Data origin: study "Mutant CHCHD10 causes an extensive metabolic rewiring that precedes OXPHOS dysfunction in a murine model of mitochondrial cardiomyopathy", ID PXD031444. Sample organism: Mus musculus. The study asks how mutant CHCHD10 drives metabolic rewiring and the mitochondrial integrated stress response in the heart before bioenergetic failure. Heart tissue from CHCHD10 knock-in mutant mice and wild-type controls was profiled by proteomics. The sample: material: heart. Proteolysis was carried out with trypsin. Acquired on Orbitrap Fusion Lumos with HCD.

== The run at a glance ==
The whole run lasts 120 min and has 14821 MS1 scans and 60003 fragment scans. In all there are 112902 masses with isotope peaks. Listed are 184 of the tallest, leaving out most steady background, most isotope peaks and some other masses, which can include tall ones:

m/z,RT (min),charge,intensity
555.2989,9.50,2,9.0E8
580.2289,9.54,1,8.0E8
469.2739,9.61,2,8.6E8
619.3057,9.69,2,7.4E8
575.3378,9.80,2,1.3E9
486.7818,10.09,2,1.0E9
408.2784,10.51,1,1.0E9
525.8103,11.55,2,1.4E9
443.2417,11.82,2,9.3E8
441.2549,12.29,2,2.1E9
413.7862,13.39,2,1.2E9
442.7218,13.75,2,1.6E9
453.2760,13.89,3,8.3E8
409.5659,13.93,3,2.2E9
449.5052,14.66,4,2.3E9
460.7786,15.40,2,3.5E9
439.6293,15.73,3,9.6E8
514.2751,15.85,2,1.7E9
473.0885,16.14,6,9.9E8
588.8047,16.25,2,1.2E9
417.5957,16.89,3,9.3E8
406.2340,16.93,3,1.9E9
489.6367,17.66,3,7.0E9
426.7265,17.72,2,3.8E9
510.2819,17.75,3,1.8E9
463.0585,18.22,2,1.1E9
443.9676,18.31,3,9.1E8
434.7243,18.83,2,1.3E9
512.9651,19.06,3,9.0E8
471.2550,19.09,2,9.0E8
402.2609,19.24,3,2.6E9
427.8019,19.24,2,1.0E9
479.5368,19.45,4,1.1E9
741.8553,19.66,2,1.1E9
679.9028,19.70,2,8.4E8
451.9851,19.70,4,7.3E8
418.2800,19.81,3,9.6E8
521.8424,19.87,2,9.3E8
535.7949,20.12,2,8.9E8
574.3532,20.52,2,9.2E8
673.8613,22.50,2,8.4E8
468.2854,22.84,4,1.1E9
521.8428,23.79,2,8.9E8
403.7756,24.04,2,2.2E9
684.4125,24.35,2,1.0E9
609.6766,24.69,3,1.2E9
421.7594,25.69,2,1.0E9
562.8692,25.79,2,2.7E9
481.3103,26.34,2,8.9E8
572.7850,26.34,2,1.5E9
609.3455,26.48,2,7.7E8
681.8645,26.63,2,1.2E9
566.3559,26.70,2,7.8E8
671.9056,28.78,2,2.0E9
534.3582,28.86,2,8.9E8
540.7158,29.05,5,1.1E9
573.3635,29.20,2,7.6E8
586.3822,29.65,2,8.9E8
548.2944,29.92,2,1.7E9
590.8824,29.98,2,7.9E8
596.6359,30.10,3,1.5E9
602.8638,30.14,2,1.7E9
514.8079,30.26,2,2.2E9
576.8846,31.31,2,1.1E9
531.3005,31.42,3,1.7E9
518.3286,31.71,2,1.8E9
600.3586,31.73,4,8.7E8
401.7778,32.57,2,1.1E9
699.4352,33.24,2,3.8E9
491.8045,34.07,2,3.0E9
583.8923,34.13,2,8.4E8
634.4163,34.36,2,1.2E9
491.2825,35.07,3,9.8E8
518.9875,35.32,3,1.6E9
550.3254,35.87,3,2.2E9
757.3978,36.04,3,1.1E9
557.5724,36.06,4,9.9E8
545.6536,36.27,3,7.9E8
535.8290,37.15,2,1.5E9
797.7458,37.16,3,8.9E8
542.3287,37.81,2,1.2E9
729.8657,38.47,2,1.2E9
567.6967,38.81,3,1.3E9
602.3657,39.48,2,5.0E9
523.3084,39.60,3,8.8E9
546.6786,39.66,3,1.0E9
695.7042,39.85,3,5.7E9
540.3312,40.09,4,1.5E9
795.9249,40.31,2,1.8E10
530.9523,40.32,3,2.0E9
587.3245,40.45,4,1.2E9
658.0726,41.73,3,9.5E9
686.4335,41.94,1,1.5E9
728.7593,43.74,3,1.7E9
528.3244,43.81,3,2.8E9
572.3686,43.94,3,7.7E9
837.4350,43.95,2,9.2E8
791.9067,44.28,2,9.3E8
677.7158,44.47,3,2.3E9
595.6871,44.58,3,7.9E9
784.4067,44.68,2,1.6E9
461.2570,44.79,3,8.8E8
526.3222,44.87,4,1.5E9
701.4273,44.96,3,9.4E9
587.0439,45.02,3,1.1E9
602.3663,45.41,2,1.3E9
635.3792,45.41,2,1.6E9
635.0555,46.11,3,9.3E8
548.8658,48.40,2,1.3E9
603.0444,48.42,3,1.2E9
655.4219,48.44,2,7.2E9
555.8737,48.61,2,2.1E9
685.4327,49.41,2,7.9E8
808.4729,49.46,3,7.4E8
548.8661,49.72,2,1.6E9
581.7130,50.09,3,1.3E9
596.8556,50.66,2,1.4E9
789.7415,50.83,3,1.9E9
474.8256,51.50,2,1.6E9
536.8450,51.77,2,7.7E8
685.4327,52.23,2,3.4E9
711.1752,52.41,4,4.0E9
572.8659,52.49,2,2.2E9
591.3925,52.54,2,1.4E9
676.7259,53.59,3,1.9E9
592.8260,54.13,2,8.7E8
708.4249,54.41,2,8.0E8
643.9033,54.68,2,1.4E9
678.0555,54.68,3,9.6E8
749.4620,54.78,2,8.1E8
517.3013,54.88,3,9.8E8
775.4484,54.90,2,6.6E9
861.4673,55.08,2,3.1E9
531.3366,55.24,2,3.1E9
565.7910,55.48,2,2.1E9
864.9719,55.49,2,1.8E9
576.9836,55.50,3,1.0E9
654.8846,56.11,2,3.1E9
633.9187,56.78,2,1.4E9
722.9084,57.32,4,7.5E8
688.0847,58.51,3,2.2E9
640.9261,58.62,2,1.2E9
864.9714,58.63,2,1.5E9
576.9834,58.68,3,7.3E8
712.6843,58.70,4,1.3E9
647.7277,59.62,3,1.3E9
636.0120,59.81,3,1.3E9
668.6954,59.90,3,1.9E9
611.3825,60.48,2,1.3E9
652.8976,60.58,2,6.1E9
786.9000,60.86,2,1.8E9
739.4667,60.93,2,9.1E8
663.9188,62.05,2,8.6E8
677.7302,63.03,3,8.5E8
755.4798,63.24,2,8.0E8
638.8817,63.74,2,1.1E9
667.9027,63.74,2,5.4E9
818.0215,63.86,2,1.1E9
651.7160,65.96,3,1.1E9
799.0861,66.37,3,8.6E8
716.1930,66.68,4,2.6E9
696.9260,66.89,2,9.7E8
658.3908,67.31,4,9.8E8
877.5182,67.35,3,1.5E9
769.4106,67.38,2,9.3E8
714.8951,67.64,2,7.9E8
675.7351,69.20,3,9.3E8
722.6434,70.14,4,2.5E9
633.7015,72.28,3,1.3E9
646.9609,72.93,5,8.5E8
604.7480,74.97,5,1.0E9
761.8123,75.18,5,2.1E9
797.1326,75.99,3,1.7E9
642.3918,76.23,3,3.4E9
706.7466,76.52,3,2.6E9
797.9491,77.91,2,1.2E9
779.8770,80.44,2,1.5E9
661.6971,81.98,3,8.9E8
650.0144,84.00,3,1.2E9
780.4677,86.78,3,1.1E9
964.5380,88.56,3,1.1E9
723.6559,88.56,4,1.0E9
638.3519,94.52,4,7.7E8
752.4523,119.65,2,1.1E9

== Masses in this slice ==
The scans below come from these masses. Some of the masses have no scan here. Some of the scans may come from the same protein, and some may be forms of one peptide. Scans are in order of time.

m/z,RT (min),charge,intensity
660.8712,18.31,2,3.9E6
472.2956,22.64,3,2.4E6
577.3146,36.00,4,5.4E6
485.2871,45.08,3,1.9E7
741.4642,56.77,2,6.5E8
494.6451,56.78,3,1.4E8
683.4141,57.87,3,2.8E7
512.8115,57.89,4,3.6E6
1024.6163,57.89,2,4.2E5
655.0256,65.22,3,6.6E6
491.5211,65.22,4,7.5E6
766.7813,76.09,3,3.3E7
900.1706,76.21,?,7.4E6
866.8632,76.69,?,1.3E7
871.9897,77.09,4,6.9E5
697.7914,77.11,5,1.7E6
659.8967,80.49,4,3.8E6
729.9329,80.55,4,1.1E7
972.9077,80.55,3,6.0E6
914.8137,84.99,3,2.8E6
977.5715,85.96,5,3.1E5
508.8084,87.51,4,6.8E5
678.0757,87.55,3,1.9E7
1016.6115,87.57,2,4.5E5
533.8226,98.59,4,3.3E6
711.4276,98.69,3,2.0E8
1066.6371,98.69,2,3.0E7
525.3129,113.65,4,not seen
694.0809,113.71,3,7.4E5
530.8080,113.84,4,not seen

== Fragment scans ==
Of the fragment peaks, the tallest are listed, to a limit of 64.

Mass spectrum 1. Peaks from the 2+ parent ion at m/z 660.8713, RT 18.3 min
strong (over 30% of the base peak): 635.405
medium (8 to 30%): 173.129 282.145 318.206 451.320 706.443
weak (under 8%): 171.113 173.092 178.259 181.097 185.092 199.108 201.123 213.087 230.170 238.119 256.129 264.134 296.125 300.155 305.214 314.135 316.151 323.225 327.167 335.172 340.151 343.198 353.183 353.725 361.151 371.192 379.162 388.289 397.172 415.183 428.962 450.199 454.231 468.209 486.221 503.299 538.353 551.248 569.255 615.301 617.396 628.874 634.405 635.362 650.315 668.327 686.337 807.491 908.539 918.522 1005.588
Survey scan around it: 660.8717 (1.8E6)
Interpreted peaks:
m/z 451.320: y1 +K(+304.21)
m/z 538.353: y2 +S
m/z 635.405: y3 +P
m/z 706.443: y4 +A
m/z 807.491: y5 +T
m/z 908.539: y6 +T
m/z 1005.588: y7 +P
m/z 503.299: y7²⁺
m/z 201.123: b2 +TV
m/z 316.151: b3 +D
m/z 615.301: b6 +PTT
m/z 686.337: b7 +A
m/z 617.396: y3-H2O
m/z 668.327: b7-H2O
m/z 173.129: a2
m/z 171.113: int PT-CO
m/z 173.092: int TA
m/z 181.097: int PT-H2O
m/z 185.092: int PS
m/z 199.108: int PT
m/z 213.087: int DP
m/z 238.119: int APS-H2O
m/z 256.129: int APS
m/z 282.145: int PTT-H2O
m/z 296.125: int DPT-H2O
m/z 300.155: int PTT
m/z 314.135: int DPT
m/z 371.192: int PTTA
m/z 415.183: int DPTT
m/z 305.214: intact tag
Top hit: TVDPTTAPSK(+304.21) 99%

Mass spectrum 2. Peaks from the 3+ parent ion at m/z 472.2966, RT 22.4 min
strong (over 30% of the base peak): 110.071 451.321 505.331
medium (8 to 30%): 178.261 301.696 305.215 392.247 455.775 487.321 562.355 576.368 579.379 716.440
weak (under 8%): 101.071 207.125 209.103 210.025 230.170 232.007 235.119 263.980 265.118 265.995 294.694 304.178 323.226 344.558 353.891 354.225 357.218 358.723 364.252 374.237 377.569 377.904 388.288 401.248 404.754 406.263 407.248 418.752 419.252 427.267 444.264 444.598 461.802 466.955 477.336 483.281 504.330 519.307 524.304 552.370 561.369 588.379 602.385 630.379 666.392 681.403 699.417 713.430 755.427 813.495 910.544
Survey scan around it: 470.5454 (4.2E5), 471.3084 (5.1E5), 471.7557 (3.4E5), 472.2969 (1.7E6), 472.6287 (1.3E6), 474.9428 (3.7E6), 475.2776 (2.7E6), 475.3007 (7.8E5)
Interpreted peaks:
m/z 451.321: y1 +K(+304.21)
m/z 579.379: y2 +Q
m/z 716.440: y3 +H
m/z 358.723: y3²⁺
m/z 813.495: y4 +P
m/z 407.248: y4²⁺
m/z 910.544: y5 +P
m/z 455.775: y5²⁺
m/z 392.247: b1 +(+304.21)-S
m/z 505.331: b2 +L
m/z 602.385: b3 +P
m/z 418.752: b5²⁺ +PH
m/z 561.369: y2-H2O
m/z 562.355: y2-NH3
m/z 699.417: y3-NH3
m/z 487.321: b2-H2O
m/z 364.252: a1
m/z 477.336: a2
m/z 207.125: int PH-CO
m/z 235.119: int PH
m/z 101.071: immonium Q
m/z 110.071: immonium H
m/z 305.215: intact tag
m/z 419.252: b5²⁺ iso1
Top hit: (+304.21)-SLPPHQK(+304.21) 99%

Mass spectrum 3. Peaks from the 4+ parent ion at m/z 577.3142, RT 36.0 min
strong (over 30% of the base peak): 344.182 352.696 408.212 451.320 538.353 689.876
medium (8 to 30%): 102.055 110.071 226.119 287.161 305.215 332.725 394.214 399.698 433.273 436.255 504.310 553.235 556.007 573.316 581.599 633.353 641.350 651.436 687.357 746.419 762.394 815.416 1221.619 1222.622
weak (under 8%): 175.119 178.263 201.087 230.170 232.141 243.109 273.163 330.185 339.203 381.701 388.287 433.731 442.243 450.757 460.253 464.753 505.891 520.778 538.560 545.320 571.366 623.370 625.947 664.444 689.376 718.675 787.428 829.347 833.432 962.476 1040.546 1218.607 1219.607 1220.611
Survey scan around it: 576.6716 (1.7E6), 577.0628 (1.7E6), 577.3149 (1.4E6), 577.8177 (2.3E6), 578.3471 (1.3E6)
Interpreted peaks:
m/z 175.119: y1 +R
m/z 664.444: y3 +GK(+304.21)
m/z 332.725: y3²⁺
m/z 1040.546: y6 +TC(+57.02)D
m/z 520.778: y6²⁺
m/z 641.350: y8²⁺ +QI
m/z 689.876: y9²⁺ +P
m/z 460.253: y9³⁺
m/z 746.419: y10²⁺ +I
m/z 436.255: b1 +(+304.21)-M
m/z 573.316: b2 +H
m/z 287.161: b2²⁺
m/z 687.357: b3 +N
m/z 344.182: b3²⁺
m/z 815.416: b4 +Q
m/z 408.212: b4²⁺
m/z 464.753: b5²⁺ +I
m/z 399.698: b4-NH3²⁺
m/z 545.320: a2
m/z 226.119: int PQ
m/z 243.109: int NQ
m/z 339.203: int QIP
m/z 110.071: immonium H
m/z 305.215: intact tag
Top hit: (+304.21)-MHNQIPQITC(+57.02)DGK(+304.21)R 99%

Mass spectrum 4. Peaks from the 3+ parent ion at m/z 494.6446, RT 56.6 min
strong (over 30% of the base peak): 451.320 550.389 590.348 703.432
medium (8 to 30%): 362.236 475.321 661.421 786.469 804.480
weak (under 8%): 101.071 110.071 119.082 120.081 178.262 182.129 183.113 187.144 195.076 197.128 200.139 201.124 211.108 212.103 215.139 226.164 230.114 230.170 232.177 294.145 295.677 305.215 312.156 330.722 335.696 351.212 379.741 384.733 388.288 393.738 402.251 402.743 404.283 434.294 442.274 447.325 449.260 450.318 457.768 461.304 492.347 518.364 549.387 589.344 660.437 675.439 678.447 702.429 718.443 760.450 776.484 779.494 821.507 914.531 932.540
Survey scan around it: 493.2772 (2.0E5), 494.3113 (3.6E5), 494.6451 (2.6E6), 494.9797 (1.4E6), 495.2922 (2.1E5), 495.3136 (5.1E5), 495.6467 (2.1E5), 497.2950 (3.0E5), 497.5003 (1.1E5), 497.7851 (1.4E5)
Interpreted peaks:
m/z 451.320: y1 +K(+304.21)
m/z 226.164: y1²⁺
m/z 550.389: y2 +V
m/z 678.447: y3 +Q
m/z 779.494: y4 +T
m/z 362.236: b1 +(+304.21)-G
m/z 475.321: b2 +I
m/z 590.348: b3 +D
m/z 703.432: b4 +L
m/z 804.480: b5 +T
m/z 932.540: b6 +Q
m/z 434.294: y1-NH3
m/z 660.437: y3-H2O
m/z 661.421: y3-NH3
m/z 786.469: b5-H2O
m/z 914.531: b6-H2O
m/z 447.325: a2
m/z 675.439: a4
m/z 776.484: a5
m/z 187.144: int LT-CO
m/z 197.128: int LT-H2O
m/z 212.103: int TQ-H2O
m/z 215.139: int LT
m/z 230.114: int TQ
m/z 101.071: immonium Q
m/z 305.215: intact tag
Top hit: (+304.21)-GIDLTQVK(+304.21) 99%

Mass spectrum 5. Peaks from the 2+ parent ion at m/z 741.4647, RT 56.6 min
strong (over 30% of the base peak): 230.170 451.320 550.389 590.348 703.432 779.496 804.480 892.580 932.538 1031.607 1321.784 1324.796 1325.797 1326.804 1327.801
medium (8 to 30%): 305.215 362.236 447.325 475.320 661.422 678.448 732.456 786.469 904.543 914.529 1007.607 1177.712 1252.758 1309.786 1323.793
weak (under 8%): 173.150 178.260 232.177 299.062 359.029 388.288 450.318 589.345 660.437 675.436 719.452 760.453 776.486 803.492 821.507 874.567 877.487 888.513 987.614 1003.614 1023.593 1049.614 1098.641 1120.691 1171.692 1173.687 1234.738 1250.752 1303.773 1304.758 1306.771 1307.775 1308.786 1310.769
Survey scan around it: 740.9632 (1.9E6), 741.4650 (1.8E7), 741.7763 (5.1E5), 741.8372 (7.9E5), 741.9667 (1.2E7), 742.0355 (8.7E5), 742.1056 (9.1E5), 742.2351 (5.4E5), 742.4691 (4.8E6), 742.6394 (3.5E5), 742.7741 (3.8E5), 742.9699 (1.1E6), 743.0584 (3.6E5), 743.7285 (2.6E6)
Same neutral mass as scan 4, in a different charge state and at about the same time. Shared peaks include scan 4's b3, b4, b5, b6, y1, y2, y3 and y4.
Interpreted peaks:
m/z 451.320: y1 +K(+304.21)
m/z 550.389: y2 +V
m/z 678.448: y3 +Q
m/z 779.496: y4 +T
m/z 892.580: y5 +L
m/z 1007.607: y6 +D
m/z 1120.691: y7 +I
m/z 362.236: b1 +(+304.21)-G
m/z 475.320: b2 +I
m/z 590.348: b3 +D
m/z 703.432: b4 +L
m/z 804.480: b5 +T
m/z 932.538: b6 +Q
m/z 1031.607: b7 +V
m/z 660.437: y3-H2O
m/z 661.422: y3-NH3
m/z 874.567: y5-H2O
m/z 786.469: b5-H2O
m/z 914.529: b6-H2O
m/z 447.325: a2
m/z 675.436: a4
m/z 776.486: a5
m/z 904.543: a6
m/z 1003.614: a7
m/z 732.456: prec-H2O²⁺
m/z 305.215: intact tag
Top hit: (+304.21)-GIDLTQVK(+304.21) 99%

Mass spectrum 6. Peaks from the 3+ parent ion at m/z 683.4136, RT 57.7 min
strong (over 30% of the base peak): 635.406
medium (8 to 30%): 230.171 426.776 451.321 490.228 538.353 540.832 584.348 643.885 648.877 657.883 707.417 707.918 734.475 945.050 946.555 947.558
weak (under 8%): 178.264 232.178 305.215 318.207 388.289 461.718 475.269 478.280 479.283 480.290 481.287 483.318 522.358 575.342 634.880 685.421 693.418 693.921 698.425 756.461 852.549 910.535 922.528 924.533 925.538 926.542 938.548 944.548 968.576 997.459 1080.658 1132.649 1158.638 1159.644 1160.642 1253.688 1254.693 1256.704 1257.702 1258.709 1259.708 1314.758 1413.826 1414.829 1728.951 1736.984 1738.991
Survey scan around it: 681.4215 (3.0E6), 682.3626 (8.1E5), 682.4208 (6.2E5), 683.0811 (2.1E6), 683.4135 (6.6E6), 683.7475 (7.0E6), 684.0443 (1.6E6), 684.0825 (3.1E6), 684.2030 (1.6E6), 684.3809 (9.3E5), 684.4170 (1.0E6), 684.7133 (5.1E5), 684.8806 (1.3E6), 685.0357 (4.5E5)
Interpreted peaks:
m/z 451.321: y1 +K(+304.21)
m/z 538.353: y2 +S
m/z 635.406: y3 +P
m/z 318.207: y3²⁺
m/z 734.475: y4 +V
m/z 968.576: y6 +SF
m/z 852.549: b2 +(+304.21)-K(+304.21)D
m/z 426.776: b2²⁺
m/z 483.318: b3²⁺ +I
m/z 1080.658: b4 +D
m/z 540.832: b4²⁺
m/z 584.348: b5²⁺ +S
m/z 1314.758: b6 +F
m/z 657.883: b6²⁺
m/z 1413.826: b7 +V
m/z 707.417: b7²⁺
m/z 575.342: b5-H2O²⁺
m/z 648.877: b6-H2O²⁺
m/z 305.215: intact tag
m/z 707.918: b7²⁺ iso1
m/z 1414.829: b7 iso1
Top hit: (+304.21)-K(+304.21)DIDSFVPSK(+304.21) 99%

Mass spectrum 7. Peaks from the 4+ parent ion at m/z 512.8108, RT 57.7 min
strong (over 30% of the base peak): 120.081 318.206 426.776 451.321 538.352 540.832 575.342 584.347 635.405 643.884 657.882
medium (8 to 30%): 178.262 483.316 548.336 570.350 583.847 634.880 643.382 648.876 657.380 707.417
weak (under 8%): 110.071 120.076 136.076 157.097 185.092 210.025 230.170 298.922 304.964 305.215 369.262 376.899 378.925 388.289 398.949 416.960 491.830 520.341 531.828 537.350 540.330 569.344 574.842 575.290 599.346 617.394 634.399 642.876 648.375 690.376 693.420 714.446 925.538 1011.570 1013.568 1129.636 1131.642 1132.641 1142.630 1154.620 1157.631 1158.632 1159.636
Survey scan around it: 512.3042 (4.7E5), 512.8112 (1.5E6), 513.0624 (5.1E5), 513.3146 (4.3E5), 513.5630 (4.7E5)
The same neutral mass as scan 6, in a different charge state and at about the same time. Recurring here: that scan's b4²⁺, b5²⁺, b6²⁺, b7²⁺, y1, y2, y3 and y3²⁺.
Interpreted peaks:
m/z 451.321: y1 +K(+304.21)
m/z 538.352: y2 +S
m/z 635.405: y3 +P
m/z 318.206: y3²⁺
m/z 369.262: b1²⁺ +(+304.21)-K(+304.21)
m/z 426.776: b2²⁺ +D
m/z 483.316: b3²⁺ +I
m/z 540.832: b4²⁺ +D
m/z 584.347: b5²⁺ +S
m/z 657.882: b6²⁺ +F
m/z 707.417: b7²⁺ +V
m/z 520.341: y2-H2O
m/z 617.394: y3-H2O
m/z 531.828: b4-H2O²⁺
m/z 575.342: b5-H2O²⁺
m/z 648.876: b6-H2O²⁺
m/z 157.097: int PS-CO
m/z 185.092: int PS
m/z 120.081: immonium F
m/z 305.215: intact tag
Top hit: (+304.21)-K(+304.21)DIDSFVPSK(+304.21) 99%

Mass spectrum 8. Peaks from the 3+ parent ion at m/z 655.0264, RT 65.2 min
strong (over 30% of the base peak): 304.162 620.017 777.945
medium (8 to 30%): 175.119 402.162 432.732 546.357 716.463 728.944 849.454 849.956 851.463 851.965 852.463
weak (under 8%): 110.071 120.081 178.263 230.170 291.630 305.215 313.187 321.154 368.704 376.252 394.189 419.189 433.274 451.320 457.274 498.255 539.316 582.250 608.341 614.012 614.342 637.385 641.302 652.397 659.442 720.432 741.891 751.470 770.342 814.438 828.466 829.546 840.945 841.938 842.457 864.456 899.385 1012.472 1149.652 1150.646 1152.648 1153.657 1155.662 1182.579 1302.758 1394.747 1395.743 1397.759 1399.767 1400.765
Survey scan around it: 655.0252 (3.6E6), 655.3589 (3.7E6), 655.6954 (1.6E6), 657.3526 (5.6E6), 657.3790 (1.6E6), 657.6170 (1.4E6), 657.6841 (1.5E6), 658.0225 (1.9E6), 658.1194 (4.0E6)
Interpreted peaks:
m/z 451.320: y1 +K(+304.21)
m/z 637.385: y3 +GE
m/z 614.342: y8²⁺
m/z 608.341: b3 +(+304.21)-VGM(+15.99)
m/z 864.456: b5 +QQ
m/z 120.081: immonium F
m/z 305.215: intact tag
Top hit: (+304.21)-VGM(+15.99)QQMFALGEK(+304.21) 90%

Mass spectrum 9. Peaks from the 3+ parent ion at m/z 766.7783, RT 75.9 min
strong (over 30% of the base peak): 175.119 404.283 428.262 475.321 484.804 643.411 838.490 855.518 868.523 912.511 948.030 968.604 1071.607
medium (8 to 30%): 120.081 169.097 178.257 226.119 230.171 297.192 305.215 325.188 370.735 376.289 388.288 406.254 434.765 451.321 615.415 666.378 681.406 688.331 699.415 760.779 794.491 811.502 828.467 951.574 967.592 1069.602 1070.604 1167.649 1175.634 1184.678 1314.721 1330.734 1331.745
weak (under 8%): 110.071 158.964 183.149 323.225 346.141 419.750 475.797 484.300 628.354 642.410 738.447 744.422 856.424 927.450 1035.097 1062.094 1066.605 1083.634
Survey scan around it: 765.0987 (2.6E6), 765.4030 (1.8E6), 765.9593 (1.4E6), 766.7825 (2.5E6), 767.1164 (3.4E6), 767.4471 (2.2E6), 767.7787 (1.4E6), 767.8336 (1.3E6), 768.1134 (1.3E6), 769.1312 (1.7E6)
Interpreted peaks:
m/z 175.119: y1 +R
m/z 855.518: y7
m/z 428.262: y7²⁺
m/z 968.604: y8 +I
m/z 484.804: y8²⁺
m/z 1083.634: y9 +D
m/z 1184.678: y10 +T
m/z 1331.745: y11 +F
m/z 666.378: y11²⁺
m/z 744.422: y13²⁺ +GV
m/z 828.467: y15²⁺ +PA
m/z 912.511: y17²⁺ +PA
m/z 948.030: y18²⁺ +A
m/z 404.283: b1 +(+304.21)-V
m/z 475.321: b2 +A
m/z 643.411: b4 +PA
m/z 811.502: b6 +PA
m/z 868.523: b7 +G
m/z 967.592: b8 +V
m/z 1330.734: b11 +FTD
m/z 628.354: y5-NH3
m/z 838.490: y7-NH3
m/z 419.750: y7-NH3²⁺
m/z 951.574: y8-NH3
m/z 475.797: y8-H2O²⁺
m/z 1066.605: y9-NH3
m/z 1167.649: y10-NH3
m/z 1314.721: y11-NH3
m/z 376.289: a1
m/z 615.415: a4
m/z 760.779: prec-H2O³⁺
m/z 169.097: int AP
m/z 226.119: int PAG
m/z 325.188: int PAGV
m/z 681.406: int PISNIR
m/z 120.081: immonium F
m/z 305.215: intact tag
Top hit: (+304.21)-VAPAPAGVFTDIPISNIRR 99%

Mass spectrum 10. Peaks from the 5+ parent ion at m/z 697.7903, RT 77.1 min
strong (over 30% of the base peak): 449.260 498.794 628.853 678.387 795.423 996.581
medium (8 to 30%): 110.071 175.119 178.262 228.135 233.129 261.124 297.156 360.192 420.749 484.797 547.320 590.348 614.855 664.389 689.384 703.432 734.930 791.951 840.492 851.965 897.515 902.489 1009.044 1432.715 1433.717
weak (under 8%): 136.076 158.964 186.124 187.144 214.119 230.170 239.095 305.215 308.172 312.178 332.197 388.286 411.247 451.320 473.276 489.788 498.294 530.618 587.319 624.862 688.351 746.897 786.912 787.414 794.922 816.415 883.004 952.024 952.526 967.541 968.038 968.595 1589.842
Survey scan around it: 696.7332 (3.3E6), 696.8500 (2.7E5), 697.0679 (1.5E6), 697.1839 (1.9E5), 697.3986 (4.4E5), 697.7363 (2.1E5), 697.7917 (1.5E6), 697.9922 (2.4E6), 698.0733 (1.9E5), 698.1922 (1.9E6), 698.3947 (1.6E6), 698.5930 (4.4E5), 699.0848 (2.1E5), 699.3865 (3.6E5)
Interpreted peaks:
m/z 175.119: y1 +R
m/z 312.178: y2 +H
m/z 411.247: y3 +V
m/z 688.351: y5 +NY
m/z 816.415: y6 +Q
m/z 624.862: y7²⁺ +K(+304.21)
m/z 689.384: y8²⁺ +E
m/z 746.897: y9²⁺ +D
m/z 1589.842: y10 +P
m/z 795.423: y10²⁺
m/z 530.618: y10³⁺
m/z 851.965: y11²⁺ +L
m/z 902.489: y12²⁺ +T
m/z 952.024: y13²⁺ +V
m/z 1009.044: y14²⁺ +N
m/z 590.348: b3 +(+304.21)-GID
m/z 703.432: b4 +I
m/z 840.492: b5 +H
m/z 420.749: b5²⁺
m/z 897.515: b6 +G
m/z 449.260: b6²⁺
m/z 996.581: b7 +V
m/z 498.794: b7²⁺
m/z 547.320: b8²⁺ +P
m/z 628.853: b9²⁺ +Y
m/z 678.387: b10²⁺ +V
m/z 734.930: b11²⁺ +I
m/z 791.951: b12²⁺ +N
m/z 786.912: y10-NH3²⁺
m/z 489.788: b7-H2O²⁺
m/z 883.004: b14-H2O²⁺
m/z 186.124: int NV-CO
m/z 214.119: int NV
m/z 228.135: int IN
m/z 233.129: int PY-CO
m/z 261.124: int PY
m/z 308.172: int IHG
m/z 360.192: int VPY
m/z 473.276: int PYVI
m/z 587.319: int PYVIN
m/z 110.071: immonium H
m/z 136.076: immonium Y
m/z 305.215: intact tag
m/z 787.414: y10-NH3²⁺ iso1
m/z 952.526: y13²⁺ iso1
Top hit: (+304.21)-GIDIHGVPYVINVTLPDEK(+304.21)QNYVHR 99%

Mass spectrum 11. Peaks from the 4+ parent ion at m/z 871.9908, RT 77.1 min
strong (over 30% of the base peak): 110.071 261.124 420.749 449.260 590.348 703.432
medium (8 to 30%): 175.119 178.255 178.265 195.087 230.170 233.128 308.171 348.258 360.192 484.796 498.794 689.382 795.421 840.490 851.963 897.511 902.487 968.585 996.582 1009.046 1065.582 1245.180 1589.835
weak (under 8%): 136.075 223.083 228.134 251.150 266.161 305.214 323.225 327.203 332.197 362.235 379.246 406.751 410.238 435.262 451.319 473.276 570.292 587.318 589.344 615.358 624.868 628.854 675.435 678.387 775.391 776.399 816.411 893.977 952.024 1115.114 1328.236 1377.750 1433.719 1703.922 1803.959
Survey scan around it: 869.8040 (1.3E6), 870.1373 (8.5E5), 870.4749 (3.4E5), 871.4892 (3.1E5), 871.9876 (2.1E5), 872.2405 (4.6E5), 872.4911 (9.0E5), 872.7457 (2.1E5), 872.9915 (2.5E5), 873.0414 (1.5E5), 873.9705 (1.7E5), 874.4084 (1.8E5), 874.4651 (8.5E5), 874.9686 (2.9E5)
Same neutral mass as scan 10, in a different charge state and at about the same time. The peaks in common include that scan's y6, y8²⁺, y10, y10²⁺, y11²⁺, y12²⁺, y13²⁺ and y14²⁺.
Interpreted peaks:
m/z 175.119: y1 +R
m/z 816.411: y6
m/z 1377.750: y8 +EK(+304.21)
m/z 689.382: y8²⁺
m/z 1589.835: y10 +PD
m/z 795.421: y10²⁺
m/z 851.963: y11²⁺ +L
m/z 1803.959: y12 +T
m/z 902.487: y12²⁺
m/z 952.024: y13²⁺ +V
m/z 1009.046: y14²⁺ +N
m/z 1065.582: y15²⁺ +I
m/z 1115.114: y16²⁺ +V
m/z 1245.180: y18²⁺ +PY
m/z 362.235: b1 +(+304.21)-G
m/z 590.348: b3 +ID
m/z 703.432: b4 +I
m/z 840.490: b5 +H
m/z 420.749: b5²⁺
m/z 897.511: b6 +G
m/z 449.260: b6²⁺
m/z 996.582: b7 +V
m/z 498.794: b7²⁺
m/z 628.854: b9²⁺ +PY
m/z 678.387: b10²⁺ +V
m/z 893.977: y12-NH3²⁺
m/z 675.435: a4
m/z 968.585: a7
m/z 195.087: int HG
m/z 228.134: int IN
m/z 233.128: int PY-CO
m/z 251.150: int IH
m/z 261.124: int PY
m/z 308.171: int IHG
m/z 327.203: int VIN
m/z 360.192: int VPY
m/z 473.276: int PYVI
m/z 587.318: int PYVIN
m/z 110.071: immonium H
m/z 136.075: immonium Y
m/z 305.214: intact tag
Top hit: (+304.21)-GIDIHGVPYVINVTLPDEK(+304.21)QNYVHR 99%

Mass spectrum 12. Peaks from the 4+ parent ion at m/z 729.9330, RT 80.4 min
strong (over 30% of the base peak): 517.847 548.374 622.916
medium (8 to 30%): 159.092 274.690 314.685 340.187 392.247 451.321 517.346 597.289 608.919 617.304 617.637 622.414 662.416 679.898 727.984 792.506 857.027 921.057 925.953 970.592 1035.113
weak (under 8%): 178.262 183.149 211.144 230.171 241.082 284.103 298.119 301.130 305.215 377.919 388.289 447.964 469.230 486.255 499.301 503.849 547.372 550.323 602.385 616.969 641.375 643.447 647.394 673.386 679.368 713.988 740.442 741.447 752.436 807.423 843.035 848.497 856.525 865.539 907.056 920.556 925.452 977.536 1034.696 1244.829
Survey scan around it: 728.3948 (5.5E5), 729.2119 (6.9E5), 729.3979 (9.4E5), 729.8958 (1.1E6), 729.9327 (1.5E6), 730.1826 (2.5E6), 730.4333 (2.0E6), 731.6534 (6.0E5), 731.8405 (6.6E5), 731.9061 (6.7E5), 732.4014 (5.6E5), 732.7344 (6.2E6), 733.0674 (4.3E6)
Interpreted peaks:
m/z 451.321: y1 +K(+304.21)
m/z 548.374: y2 +P
m/z 274.690: y2²⁺
m/z 662.416: y3 +N
m/z 848.497: y4 +W
m/z 977.536: y5 +E
m/z 392.247: b1 +(+304.21)-S
m/z 602.385: b3 +PL
m/z 1034.696: b4 +K(+304.21)
m/z 517.847: b4²⁺
m/z 1244.829: b6 +PL
m/z 622.916: b6²⁺
m/z 727.984: b8²⁺ +PL
m/z 792.506: b9²⁺ +E
m/z 857.027: b10²⁺ +E
m/z 921.057: b11²⁺ +Q
m/z 970.592: b12²⁺ +V
m/z 1035.113: b13²⁺ +E
m/z 183.149: int PL-CO
m/z 211.144: int PL
m/z 301.130: int WN
m/z 340.187: int PLE
m/z 469.230: int PLEE
m/z 550.323: int PLPLE
m/z 597.289: int PLEEQ
m/z 643.447: int PLK(+304.21)
m/z 679.368: int PLPLEE
m/z 159.092: immonium W
m/z 305.215: intact tag
Top hit: (+304.21)-SPLK(+304.21)PLPLEEQVEWNPK(+304.21) 99%

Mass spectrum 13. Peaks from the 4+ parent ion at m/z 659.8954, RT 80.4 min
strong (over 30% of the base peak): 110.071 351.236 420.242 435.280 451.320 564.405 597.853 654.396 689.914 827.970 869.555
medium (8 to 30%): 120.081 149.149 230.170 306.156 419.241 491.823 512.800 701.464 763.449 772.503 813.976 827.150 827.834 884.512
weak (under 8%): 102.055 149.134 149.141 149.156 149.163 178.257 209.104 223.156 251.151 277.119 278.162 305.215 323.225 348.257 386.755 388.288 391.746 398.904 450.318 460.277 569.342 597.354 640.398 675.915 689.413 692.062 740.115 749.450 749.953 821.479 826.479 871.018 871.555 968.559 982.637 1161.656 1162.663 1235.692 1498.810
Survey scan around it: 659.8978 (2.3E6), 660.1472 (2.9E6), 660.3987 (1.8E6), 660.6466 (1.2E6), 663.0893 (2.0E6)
Interpreted peaks:
m/z 451.320: y1 +K(+304.21)
m/z 564.405: y2 +I
m/z 701.464: y3 +H
m/z 351.236: y3²⁺
m/z 772.503: y4 +A
m/z 386.755: y4²⁺
m/z 869.555: y5 +P
m/z 435.280: y5²⁺
m/z 982.637: y6 +I
m/z 491.823: y6²⁺
m/z 420.242: b1 +(+304.21)-N(+0.98)
m/z 512.800: b4²⁺ +GK(+304.21)D
m/z 569.342: b5²⁺ +L
m/z 597.853: b6²⁺ +G
m/z 654.396: b7²⁺ +L
m/z 689.914: b8²⁺ +A
m/z 763.449: b9²⁺ +F
m/z 827.970: b10²⁺ +E
m/z 884.512: b11²⁺ +I
m/z 968.559: b13²⁺ +PA
m/z 209.104: int AH
m/z 223.156: int HI-CO
m/z 251.151: int HI
m/z 277.119: int FE
m/z 306.156: int PAH
m/z 419.241: int IPAH
m/z 102.055: immonium E
m/z 110.071: immonium H
m/z 120.081: immonium F
m/z 305.215: intact tag
Top hit: (+304.21)-N(+0.98)GK(+304.21)DLGLAFEIPAHIK(+304.21) 99%

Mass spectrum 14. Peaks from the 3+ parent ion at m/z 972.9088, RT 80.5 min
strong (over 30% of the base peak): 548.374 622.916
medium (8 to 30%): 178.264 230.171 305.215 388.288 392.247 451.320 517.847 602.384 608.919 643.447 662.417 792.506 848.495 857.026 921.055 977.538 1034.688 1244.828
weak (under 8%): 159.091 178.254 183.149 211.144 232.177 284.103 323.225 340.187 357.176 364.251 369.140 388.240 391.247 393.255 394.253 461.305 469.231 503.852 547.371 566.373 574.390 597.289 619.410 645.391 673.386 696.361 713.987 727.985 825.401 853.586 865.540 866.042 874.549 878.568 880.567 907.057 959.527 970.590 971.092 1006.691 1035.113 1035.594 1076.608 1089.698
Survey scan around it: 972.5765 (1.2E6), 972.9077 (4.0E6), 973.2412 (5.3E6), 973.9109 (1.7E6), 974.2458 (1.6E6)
Same neutral mass as scan 12, at another charge and at about the same time. Recurring here: scan 12's b11²⁺, b12²⁺, b13²⁺, y1, y2, y3, y4 and y5.
Interpreted peaks:
m/z 451.320: y1 +K(+304.21)
m/z 548.374: y2 +P
m/z 662.417: y3 +N
m/z 848.495: y4 +W
m/z 977.538: y5 +E
m/z 1076.608: y6 +V
m/z 392.247: b1 +(+304.21)-S
m/z 602.384: b3 +PL
m/z 1034.688: b4 +K(+304.21)
m/z 517.847: b4²⁺
m/z 566.373: b5²⁺ +P
m/z 1244.828: b6 +L
m/z 622.916: b6²⁺
m/z 727.985: b8²⁺ +PL
m/z 792.506: b9²⁺ +E
m/z 857.026: b10²⁺ +E
m/z 921.055: b11²⁺ +Q
m/z 970.590: b12²⁺ +V
m/z 1035.113: b13²⁺ +E
m/z 645.391: y3-NH3
m/z 959.527: y5-H2O
m/z 364.251: a1
m/z 461.305: a2
m/z 574.390: a3
m/z 1006.691: a4
m/z 183.149: int PL-CO
m/z 211.144: int PL
m/z 340.187: int PLE
m/z 357.176: int EQV
m/z 469.231: int PLEE
m/z 597.289: int PLEEQ
m/z 643.447: int PLK(+304.21)
m/z 696.361: int PLEEQV
m/z 853.586: int PLK(+304.21)PL
m/z 159.091: immonium W
m/z 305.215: intact tag
m/z 971.092: b12²⁺ iso1
Top hit: (+304.21)-SPLK(+304.21)PLPLEEQVEWNPK(+304.21) 99%

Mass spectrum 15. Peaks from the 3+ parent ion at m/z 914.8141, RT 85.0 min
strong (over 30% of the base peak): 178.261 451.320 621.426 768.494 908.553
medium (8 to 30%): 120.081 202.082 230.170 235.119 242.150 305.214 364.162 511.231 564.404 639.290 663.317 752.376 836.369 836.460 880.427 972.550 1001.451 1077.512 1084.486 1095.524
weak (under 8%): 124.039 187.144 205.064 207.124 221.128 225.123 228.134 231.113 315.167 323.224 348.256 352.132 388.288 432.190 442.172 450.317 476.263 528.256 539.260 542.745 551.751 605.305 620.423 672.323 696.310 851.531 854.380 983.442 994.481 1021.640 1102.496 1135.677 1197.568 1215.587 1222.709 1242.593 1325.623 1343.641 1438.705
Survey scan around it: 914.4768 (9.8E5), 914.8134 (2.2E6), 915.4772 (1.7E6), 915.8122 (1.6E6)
Interpreted peaks:
m/z 451.320: y1 +K(+304.21)
m/z 564.404: y2 +I
m/z 621.426: y3 +G
m/z 768.494: y4 +F
m/z 972.550: y6 +GM(+15.99)
m/z 242.150: b2 +LQ
m/z 476.263: b4 +PH
m/z 605.305: b5 +E
m/z 752.376: b6 +F
m/z 880.427: b7 +Q
m/z 994.481: b9 +GG
m/z 1095.524: b10 +T
m/z 1242.593: b11 +F
m/z 1343.641: b12 +T
m/z 672.323: b12²⁺
m/z 851.531: y5-CH4SO
m/z 908.553: y6-CH4SO
m/z 1021.640: y7-CH4SO
m/z 1135.677: y8-CH4SO
m/z 1222.709: y9-CH4SO
m/z 225.123: b2-NH3
m/z 1077.512: b10-H2O
m/z 539.260: b10-H2O²⁺
m/z 1325.623: b12-H2O
m/z 663.317: b12-H2O²⁺
m/z 1438.705: b13-H2O
m/z 202.082: int SN
m/z 205.064: int GM(+15.99)
m/z 207.124: int PH-CO
m/z 228.134: int NL
m/z 235.119: int PH
m/z 315.167: int ISN
m/z 352.132: int GM(+15.99)F
m/z 364.162: int PHE
m/z 432.190: int NLGM(+15.99)
m/z 511.231: int PHEF
m/z 639.290: int PHEFQ
m/z 696.310: int PHEFQG
m/z 120.081: immonium F
m/z 305.214: intact tag
Top hit: LQPHEFQGGTFTISNLGM(+15.99)FGIK(+304.21) 99%

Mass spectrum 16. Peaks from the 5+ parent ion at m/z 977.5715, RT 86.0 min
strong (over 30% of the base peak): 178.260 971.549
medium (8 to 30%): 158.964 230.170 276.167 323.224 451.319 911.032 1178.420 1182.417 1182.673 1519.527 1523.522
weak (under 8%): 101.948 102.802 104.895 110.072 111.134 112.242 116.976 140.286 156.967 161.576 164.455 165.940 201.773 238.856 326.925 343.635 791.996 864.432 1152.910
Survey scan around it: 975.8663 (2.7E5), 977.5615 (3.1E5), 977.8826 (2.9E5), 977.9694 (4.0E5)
Interpreted peaks: none
Top hit: unknown

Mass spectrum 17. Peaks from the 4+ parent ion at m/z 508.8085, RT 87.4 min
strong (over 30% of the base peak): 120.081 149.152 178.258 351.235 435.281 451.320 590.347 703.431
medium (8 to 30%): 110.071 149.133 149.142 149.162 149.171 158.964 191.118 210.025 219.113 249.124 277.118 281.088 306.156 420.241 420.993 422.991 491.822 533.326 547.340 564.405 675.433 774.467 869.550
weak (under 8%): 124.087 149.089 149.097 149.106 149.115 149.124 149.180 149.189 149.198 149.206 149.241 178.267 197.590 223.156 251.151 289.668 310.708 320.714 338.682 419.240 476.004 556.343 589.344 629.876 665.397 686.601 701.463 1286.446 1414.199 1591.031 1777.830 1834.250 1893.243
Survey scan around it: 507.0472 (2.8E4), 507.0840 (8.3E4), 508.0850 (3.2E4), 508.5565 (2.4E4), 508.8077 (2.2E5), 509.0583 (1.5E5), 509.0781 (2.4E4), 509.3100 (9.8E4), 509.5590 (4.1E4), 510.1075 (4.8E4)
Compared with scan 13, the neutral mass is about 604.35 Da lighter. The peaks in common include scan 13's y1, y2, y3, y3²⁺, y5, y5²⁺ and y6²⁺.
Interpreted peaks:
m/z 451.320: y1 +K(+304.21)
m/z 564.405: y2 +I
m/z 701.463: y3 +H
m/z 351.235: y3²⁺
m/z 869.550: y5 +PA
m/z 435.281: y5²⁺
m/z 491.822: y6²⁺ +I
m/z 556.343: y7²⁺ +E
m/z 629.876: y8²⁺ +F
m/z 665.397: y9²⁺ +A
m/z 420.241: b1 +(+304.21)-D
m/z 533.326: b2 +L
m/z 590.347: b3 +G
m/z 703.431: b4 +L
m/z 774.467: b5 +A
m/z 547.340: y7-H2O²⁺
m/z 675.433: a4
m/z 191.118: int AF-CO
m/z 219.113: int AF
m/z 223.156: int HI-CO
m/z 249.124: int FE-CO
m/z 251.151: int HI
m/z 277.118: int FE
m/z 306.156: int PAH
m/z 419.240: int IPAH
m/z 110.071: immonium H
m/z 120.081: immonium F
Top hit: (+304.21)-DLGLAFEIPAHIK(+304.21) 99%

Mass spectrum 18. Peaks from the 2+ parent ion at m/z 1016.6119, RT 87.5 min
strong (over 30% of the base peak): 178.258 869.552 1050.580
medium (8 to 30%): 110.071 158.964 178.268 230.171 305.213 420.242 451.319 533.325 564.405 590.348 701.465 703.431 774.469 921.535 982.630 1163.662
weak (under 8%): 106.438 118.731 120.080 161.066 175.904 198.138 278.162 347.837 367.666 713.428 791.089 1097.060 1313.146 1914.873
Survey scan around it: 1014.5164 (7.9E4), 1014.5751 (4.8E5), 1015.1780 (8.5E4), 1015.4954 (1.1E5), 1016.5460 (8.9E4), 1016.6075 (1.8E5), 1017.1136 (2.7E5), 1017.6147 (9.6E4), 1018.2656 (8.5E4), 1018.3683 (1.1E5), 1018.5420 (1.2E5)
Same neutral mass as scan 17, at another charge and at about the same time. Recurring here: that scan's b2, b3, b4, b5, y1, y2, y3 and y5.
Interpreted peaks:
m/z 451.319: y1 +K(+304.21)
m/z 564.405: y2 +I
m/z 701.465: y3 +H
m/z 869.552: y5 +PA
m/z 982.630: y6 +I
m/z 420.242: b1 +(+304.21)-D
m/z 533.325: b2 +L
m/z 590.348: b3 +G
m/z 703.431: b4 +L
m/z 774.469: b5 +A
m/z 921.535: b6 +F
m/z 1050.580: b7 +E
m/z 1163.662: b8 +I
m/z 713.428: y10-NH3²⁺
m/z 110.071: immonium H
m/z 120.080: immonium F
m/z 305.213: intact tag
Top hit: (+304.21)-DLGLAFEIPAHIK(+304.21) 99%

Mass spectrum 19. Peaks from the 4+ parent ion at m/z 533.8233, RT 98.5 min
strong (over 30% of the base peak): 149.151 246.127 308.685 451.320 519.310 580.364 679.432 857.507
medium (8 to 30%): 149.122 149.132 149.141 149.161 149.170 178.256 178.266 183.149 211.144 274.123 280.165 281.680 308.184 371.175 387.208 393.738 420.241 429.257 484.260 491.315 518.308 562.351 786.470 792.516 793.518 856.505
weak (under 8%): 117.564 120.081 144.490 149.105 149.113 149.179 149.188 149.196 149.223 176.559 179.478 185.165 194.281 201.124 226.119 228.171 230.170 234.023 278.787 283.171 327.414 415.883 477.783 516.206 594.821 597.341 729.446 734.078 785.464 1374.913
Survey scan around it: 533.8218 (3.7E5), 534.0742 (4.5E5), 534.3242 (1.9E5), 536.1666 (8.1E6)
Interpreted peaks:
m/z 451.320: y1 +K(+304.21)
m/z 580.364: y2 +E
m/z 679.432: y3 +V
m/z 792.516: y4 +I
m/z 420.241: b1 +(+304.21)-D
m/z 519.310: b2 +V
m/z 729.446: b4 +PL
m/z 786.470: b5 +G
m/z 857.507: b6 +A
m/z 562.351: y2-H2O
m/z 281.680: y2-H2O²⁺
m/z 491.315: a2
m/z 183.149: int PL-CO
m/z 211.144: int PL
m/z 226.119: int GAP
m/z 246.127: int LC(+57.02)-CO
m/z 274.123: int LC(+57.02)
m/z 371.175: int PLC(+57.02)
m/z 387.208: int LC(+57.02)I
m/z 484.260: int PLC(+57.02)I
m/z 597.341: int PLC(+57.02)II
Top hit: (+304.21)-DVPLGAPLC(+57.02)IIVEK(+304.21) 99%

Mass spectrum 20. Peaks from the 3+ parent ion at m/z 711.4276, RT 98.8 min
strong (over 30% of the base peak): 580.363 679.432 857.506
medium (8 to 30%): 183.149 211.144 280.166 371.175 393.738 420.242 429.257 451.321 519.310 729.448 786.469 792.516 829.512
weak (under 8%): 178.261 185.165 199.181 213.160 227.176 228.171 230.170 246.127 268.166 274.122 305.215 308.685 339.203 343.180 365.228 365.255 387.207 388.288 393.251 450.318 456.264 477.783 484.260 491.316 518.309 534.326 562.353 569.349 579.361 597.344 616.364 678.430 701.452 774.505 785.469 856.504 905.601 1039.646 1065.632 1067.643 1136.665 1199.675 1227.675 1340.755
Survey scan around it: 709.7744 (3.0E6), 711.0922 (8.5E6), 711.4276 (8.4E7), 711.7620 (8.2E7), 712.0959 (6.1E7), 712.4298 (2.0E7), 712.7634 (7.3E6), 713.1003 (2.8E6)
The same neutral mass as scan 19, at another charge and at about the same time. Shared peaks include that scan's b2, b4, b5, b6, y1, y2, y3 and y4.
Interpreted peaks:
m/z 451.321: y1 +K(+304.21)
m/z 580.363: y2 +E
m/z 679.432: y3 +V
m/z 792.516: y4 +I
m/z 905.601: y5 +I
m/z 1065.632: y6 +C(+57.02)
m/z 420.242: b1 +(+304.21)-D
m/z 519.310: b2 +V
m/z 616.364: b3 +P
m/z 729.448: b4 +L
m/z 786.469: b5 +G
m/z 857.506: b6 +A
m/z 1067.643: b8 +PL
m/z 1227.675: b9 +C(+57.02)
m/z 1340.755: b10 +I
m/z 562.353: y2-H2O
m/z 774.505: y4-H2O
m/z 491.316: a2
m/z 701.452: a4
m/z 829.512: a6
m/z 1039.646: a8
m/z 1199.675: a9
m/z 183.149: int PL-CO
m/z 185.165: int IV-CO
m/z 199.181: int II-CO
m/z 211.144: int PL
m/z 213.160: int IV
m/z 227.176: int II
m/z 246.127: int LC(+57.02)-CO
m/z 268.166: int PLG
m/z 274.122: int LC(+57.02)
m/z 339.203: int PLGA
m/z 371.175: int PLC(+57.02)
m/z 387.207: int LC(+57.02)I
m/z 484.260: int PLC(+57.02)I
m/z 597.344: int PLC(+57.02)II
m/z 305.215: intact tag
Top hit: (+304.21)-DVPLGAPLC(+57.02)IIVEK(+304.21) 99%

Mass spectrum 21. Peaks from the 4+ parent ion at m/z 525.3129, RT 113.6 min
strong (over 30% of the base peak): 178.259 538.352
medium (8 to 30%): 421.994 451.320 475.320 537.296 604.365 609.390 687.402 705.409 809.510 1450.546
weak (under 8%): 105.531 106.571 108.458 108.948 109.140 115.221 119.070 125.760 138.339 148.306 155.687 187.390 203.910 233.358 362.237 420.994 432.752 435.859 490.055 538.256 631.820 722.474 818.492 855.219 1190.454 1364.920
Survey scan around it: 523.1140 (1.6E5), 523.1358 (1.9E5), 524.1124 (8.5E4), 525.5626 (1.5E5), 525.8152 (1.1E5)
Interpreted peaks:
m/z 451.320: y1 +K(+304.21)
m/z 538.352: y2 +S
m/z 609.390: y3 +A
m/z 722.474: y4 +L
m/z 809.510: y5 +S
m/z 362.237: b1 +(+304.21)-G
m/z 475.320: b2 +L
m/z 604.365: b3 +E
m/z 705.409: b4 +T
m/z 818.492: b5 +I
m/z 687.402: b4-H2O
Top hit: (+304.21)-GLETIASDVVSLASK(+304.21) 99%

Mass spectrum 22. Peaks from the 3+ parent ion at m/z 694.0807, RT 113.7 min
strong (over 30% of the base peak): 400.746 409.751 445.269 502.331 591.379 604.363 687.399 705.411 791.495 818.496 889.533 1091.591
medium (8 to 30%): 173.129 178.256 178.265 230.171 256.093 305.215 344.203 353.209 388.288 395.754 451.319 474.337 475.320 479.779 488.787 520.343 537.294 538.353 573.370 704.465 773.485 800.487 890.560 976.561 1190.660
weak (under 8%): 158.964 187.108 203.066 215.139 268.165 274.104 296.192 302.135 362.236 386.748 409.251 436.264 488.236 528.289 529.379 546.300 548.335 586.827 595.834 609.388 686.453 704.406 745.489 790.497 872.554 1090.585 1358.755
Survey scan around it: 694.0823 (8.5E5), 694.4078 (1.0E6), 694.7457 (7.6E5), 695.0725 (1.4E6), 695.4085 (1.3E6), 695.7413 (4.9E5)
Interpreted peaks: none
Top hit: none found

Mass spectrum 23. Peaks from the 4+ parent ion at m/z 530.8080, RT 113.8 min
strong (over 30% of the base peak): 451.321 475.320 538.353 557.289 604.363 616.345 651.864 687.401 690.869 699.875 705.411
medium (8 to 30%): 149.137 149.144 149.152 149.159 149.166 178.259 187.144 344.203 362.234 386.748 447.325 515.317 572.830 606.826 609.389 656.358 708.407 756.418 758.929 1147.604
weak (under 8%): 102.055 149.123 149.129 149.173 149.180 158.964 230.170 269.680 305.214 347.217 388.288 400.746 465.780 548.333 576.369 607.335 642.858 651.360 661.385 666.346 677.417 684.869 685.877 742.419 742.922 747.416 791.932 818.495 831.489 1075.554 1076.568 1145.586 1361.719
Interpreted peaks: none
Top hit: not identified

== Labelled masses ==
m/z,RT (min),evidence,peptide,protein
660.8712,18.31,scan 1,TVDPTTAPSK(+304.21),Acp6
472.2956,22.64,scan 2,(+304.21)-SLPPHQK(+304.21),Dlat
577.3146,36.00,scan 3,(+304.21)-MHNQIPQITC(+57.02)DGK(+304.21)R,Ddx1
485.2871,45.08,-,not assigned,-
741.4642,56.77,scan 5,(+304.21)-GIDLTQVK(+304.21),Dlat
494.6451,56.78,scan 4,(+304.21)-GIDLTQVK(+304.21),Dlat
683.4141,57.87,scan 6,(+304.21)-K(+304.21)DIDSFVPSK(+304.21),Dlat
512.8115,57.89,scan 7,(+304.21)-K(+304.21)DIDSFVPSK(+304.21),Dlat
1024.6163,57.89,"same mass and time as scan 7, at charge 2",(+304.21)-K(+304.21)DIDSFVPSK(+304.21),Dlat
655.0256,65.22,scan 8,(+304.21)-VGM(+15.99)QQMFALGEK(+304.21),Acp6
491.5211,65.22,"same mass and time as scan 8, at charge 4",(+304.21)-VGM(+15.99)QQMFALGEK(+304.21),Acp6
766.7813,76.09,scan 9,(+304.21)-VAPAPAGVFTDIPISNIRR,Dlat
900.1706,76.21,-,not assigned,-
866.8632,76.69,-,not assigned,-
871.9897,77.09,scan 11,(+304.21)-GIDIHGVPYVINVTLPDEK(+304.21)QNYVHR,Ddx1
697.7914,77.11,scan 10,(+304.21)-GIDIHGVPYVINVTLPDEK(+304.21)QNYVHR,Ddx1
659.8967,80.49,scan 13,(+304.21)-N(+0.98)GK(+304.21)DLGLAFEIPAHIK(+304.21),Ddx1
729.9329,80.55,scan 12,(+304.21)-SPLK(+304.21)PLPLEEQVEWNPK(+304.21),Acp6
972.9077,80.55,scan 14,(+304.21)-SPLK(+304.21)PLPLEEQVEWNPK(+304.21),Acp6
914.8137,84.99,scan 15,LQPHEFQGGTFTISNLGM(+15.99)FGIK(+304.21),Dlat
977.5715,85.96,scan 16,not assigned,-
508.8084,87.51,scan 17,(+304.21)-DLGLAFEIPAHIK(+304.21),Ddx1
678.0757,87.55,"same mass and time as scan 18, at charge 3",(+304.21)-DLGLAFEIPAHIK(+304.21),Ddx1
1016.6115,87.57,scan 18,(+304.21)-DLGLAFEIPAHIK(+304.21),Ddx1
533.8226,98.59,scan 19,(+304.21)-DVPLGAPLC(+57.02)IIVEK(+304.21),Dlat
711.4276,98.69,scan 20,(+304.21)-DVPLGAPLC(+57.02)IIVEK(+304.21),Dlat
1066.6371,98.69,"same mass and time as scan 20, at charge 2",(+304.21)-DVPLGAPLC(+57.02)IIVEK(+304.21),Dlat
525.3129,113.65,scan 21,(+304.21)-GLETIASDVVSLASK(+304.21),Dlat
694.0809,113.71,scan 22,not assigned,-
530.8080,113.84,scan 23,not assigned,-

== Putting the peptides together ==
- Scans 1, 8, 12 and 14: 3 peptides of Lysophosphatidic acid phosphatase type 6 (Acp6, Q8BP40). These scans cover residues 56-72, 120-131 and 307-316 of its 418 residues.
- Scans 2, 4, 5, 6, 7, 9, 15, 19, 20 and 21: 7 peptides of Dihydrolipoyllysine-residue acetyltransferase component of pyruvate dehydrogenase complex, mitochondrial (Dlat, Q8BMF4). These scans cover residues 86-92, 282-295, 364-371, 382-391, 407-425, 528-542 and 548-569 of its 642 residues.
- Scans 3, 10, 11, 13, 17 and 18: 4 peptides of ATP-dependent RNA helicase DDX1 (Ddx1, Q91VR5). These scans cover residues 208-223, 387-400 and 578-602 of its 740 residues.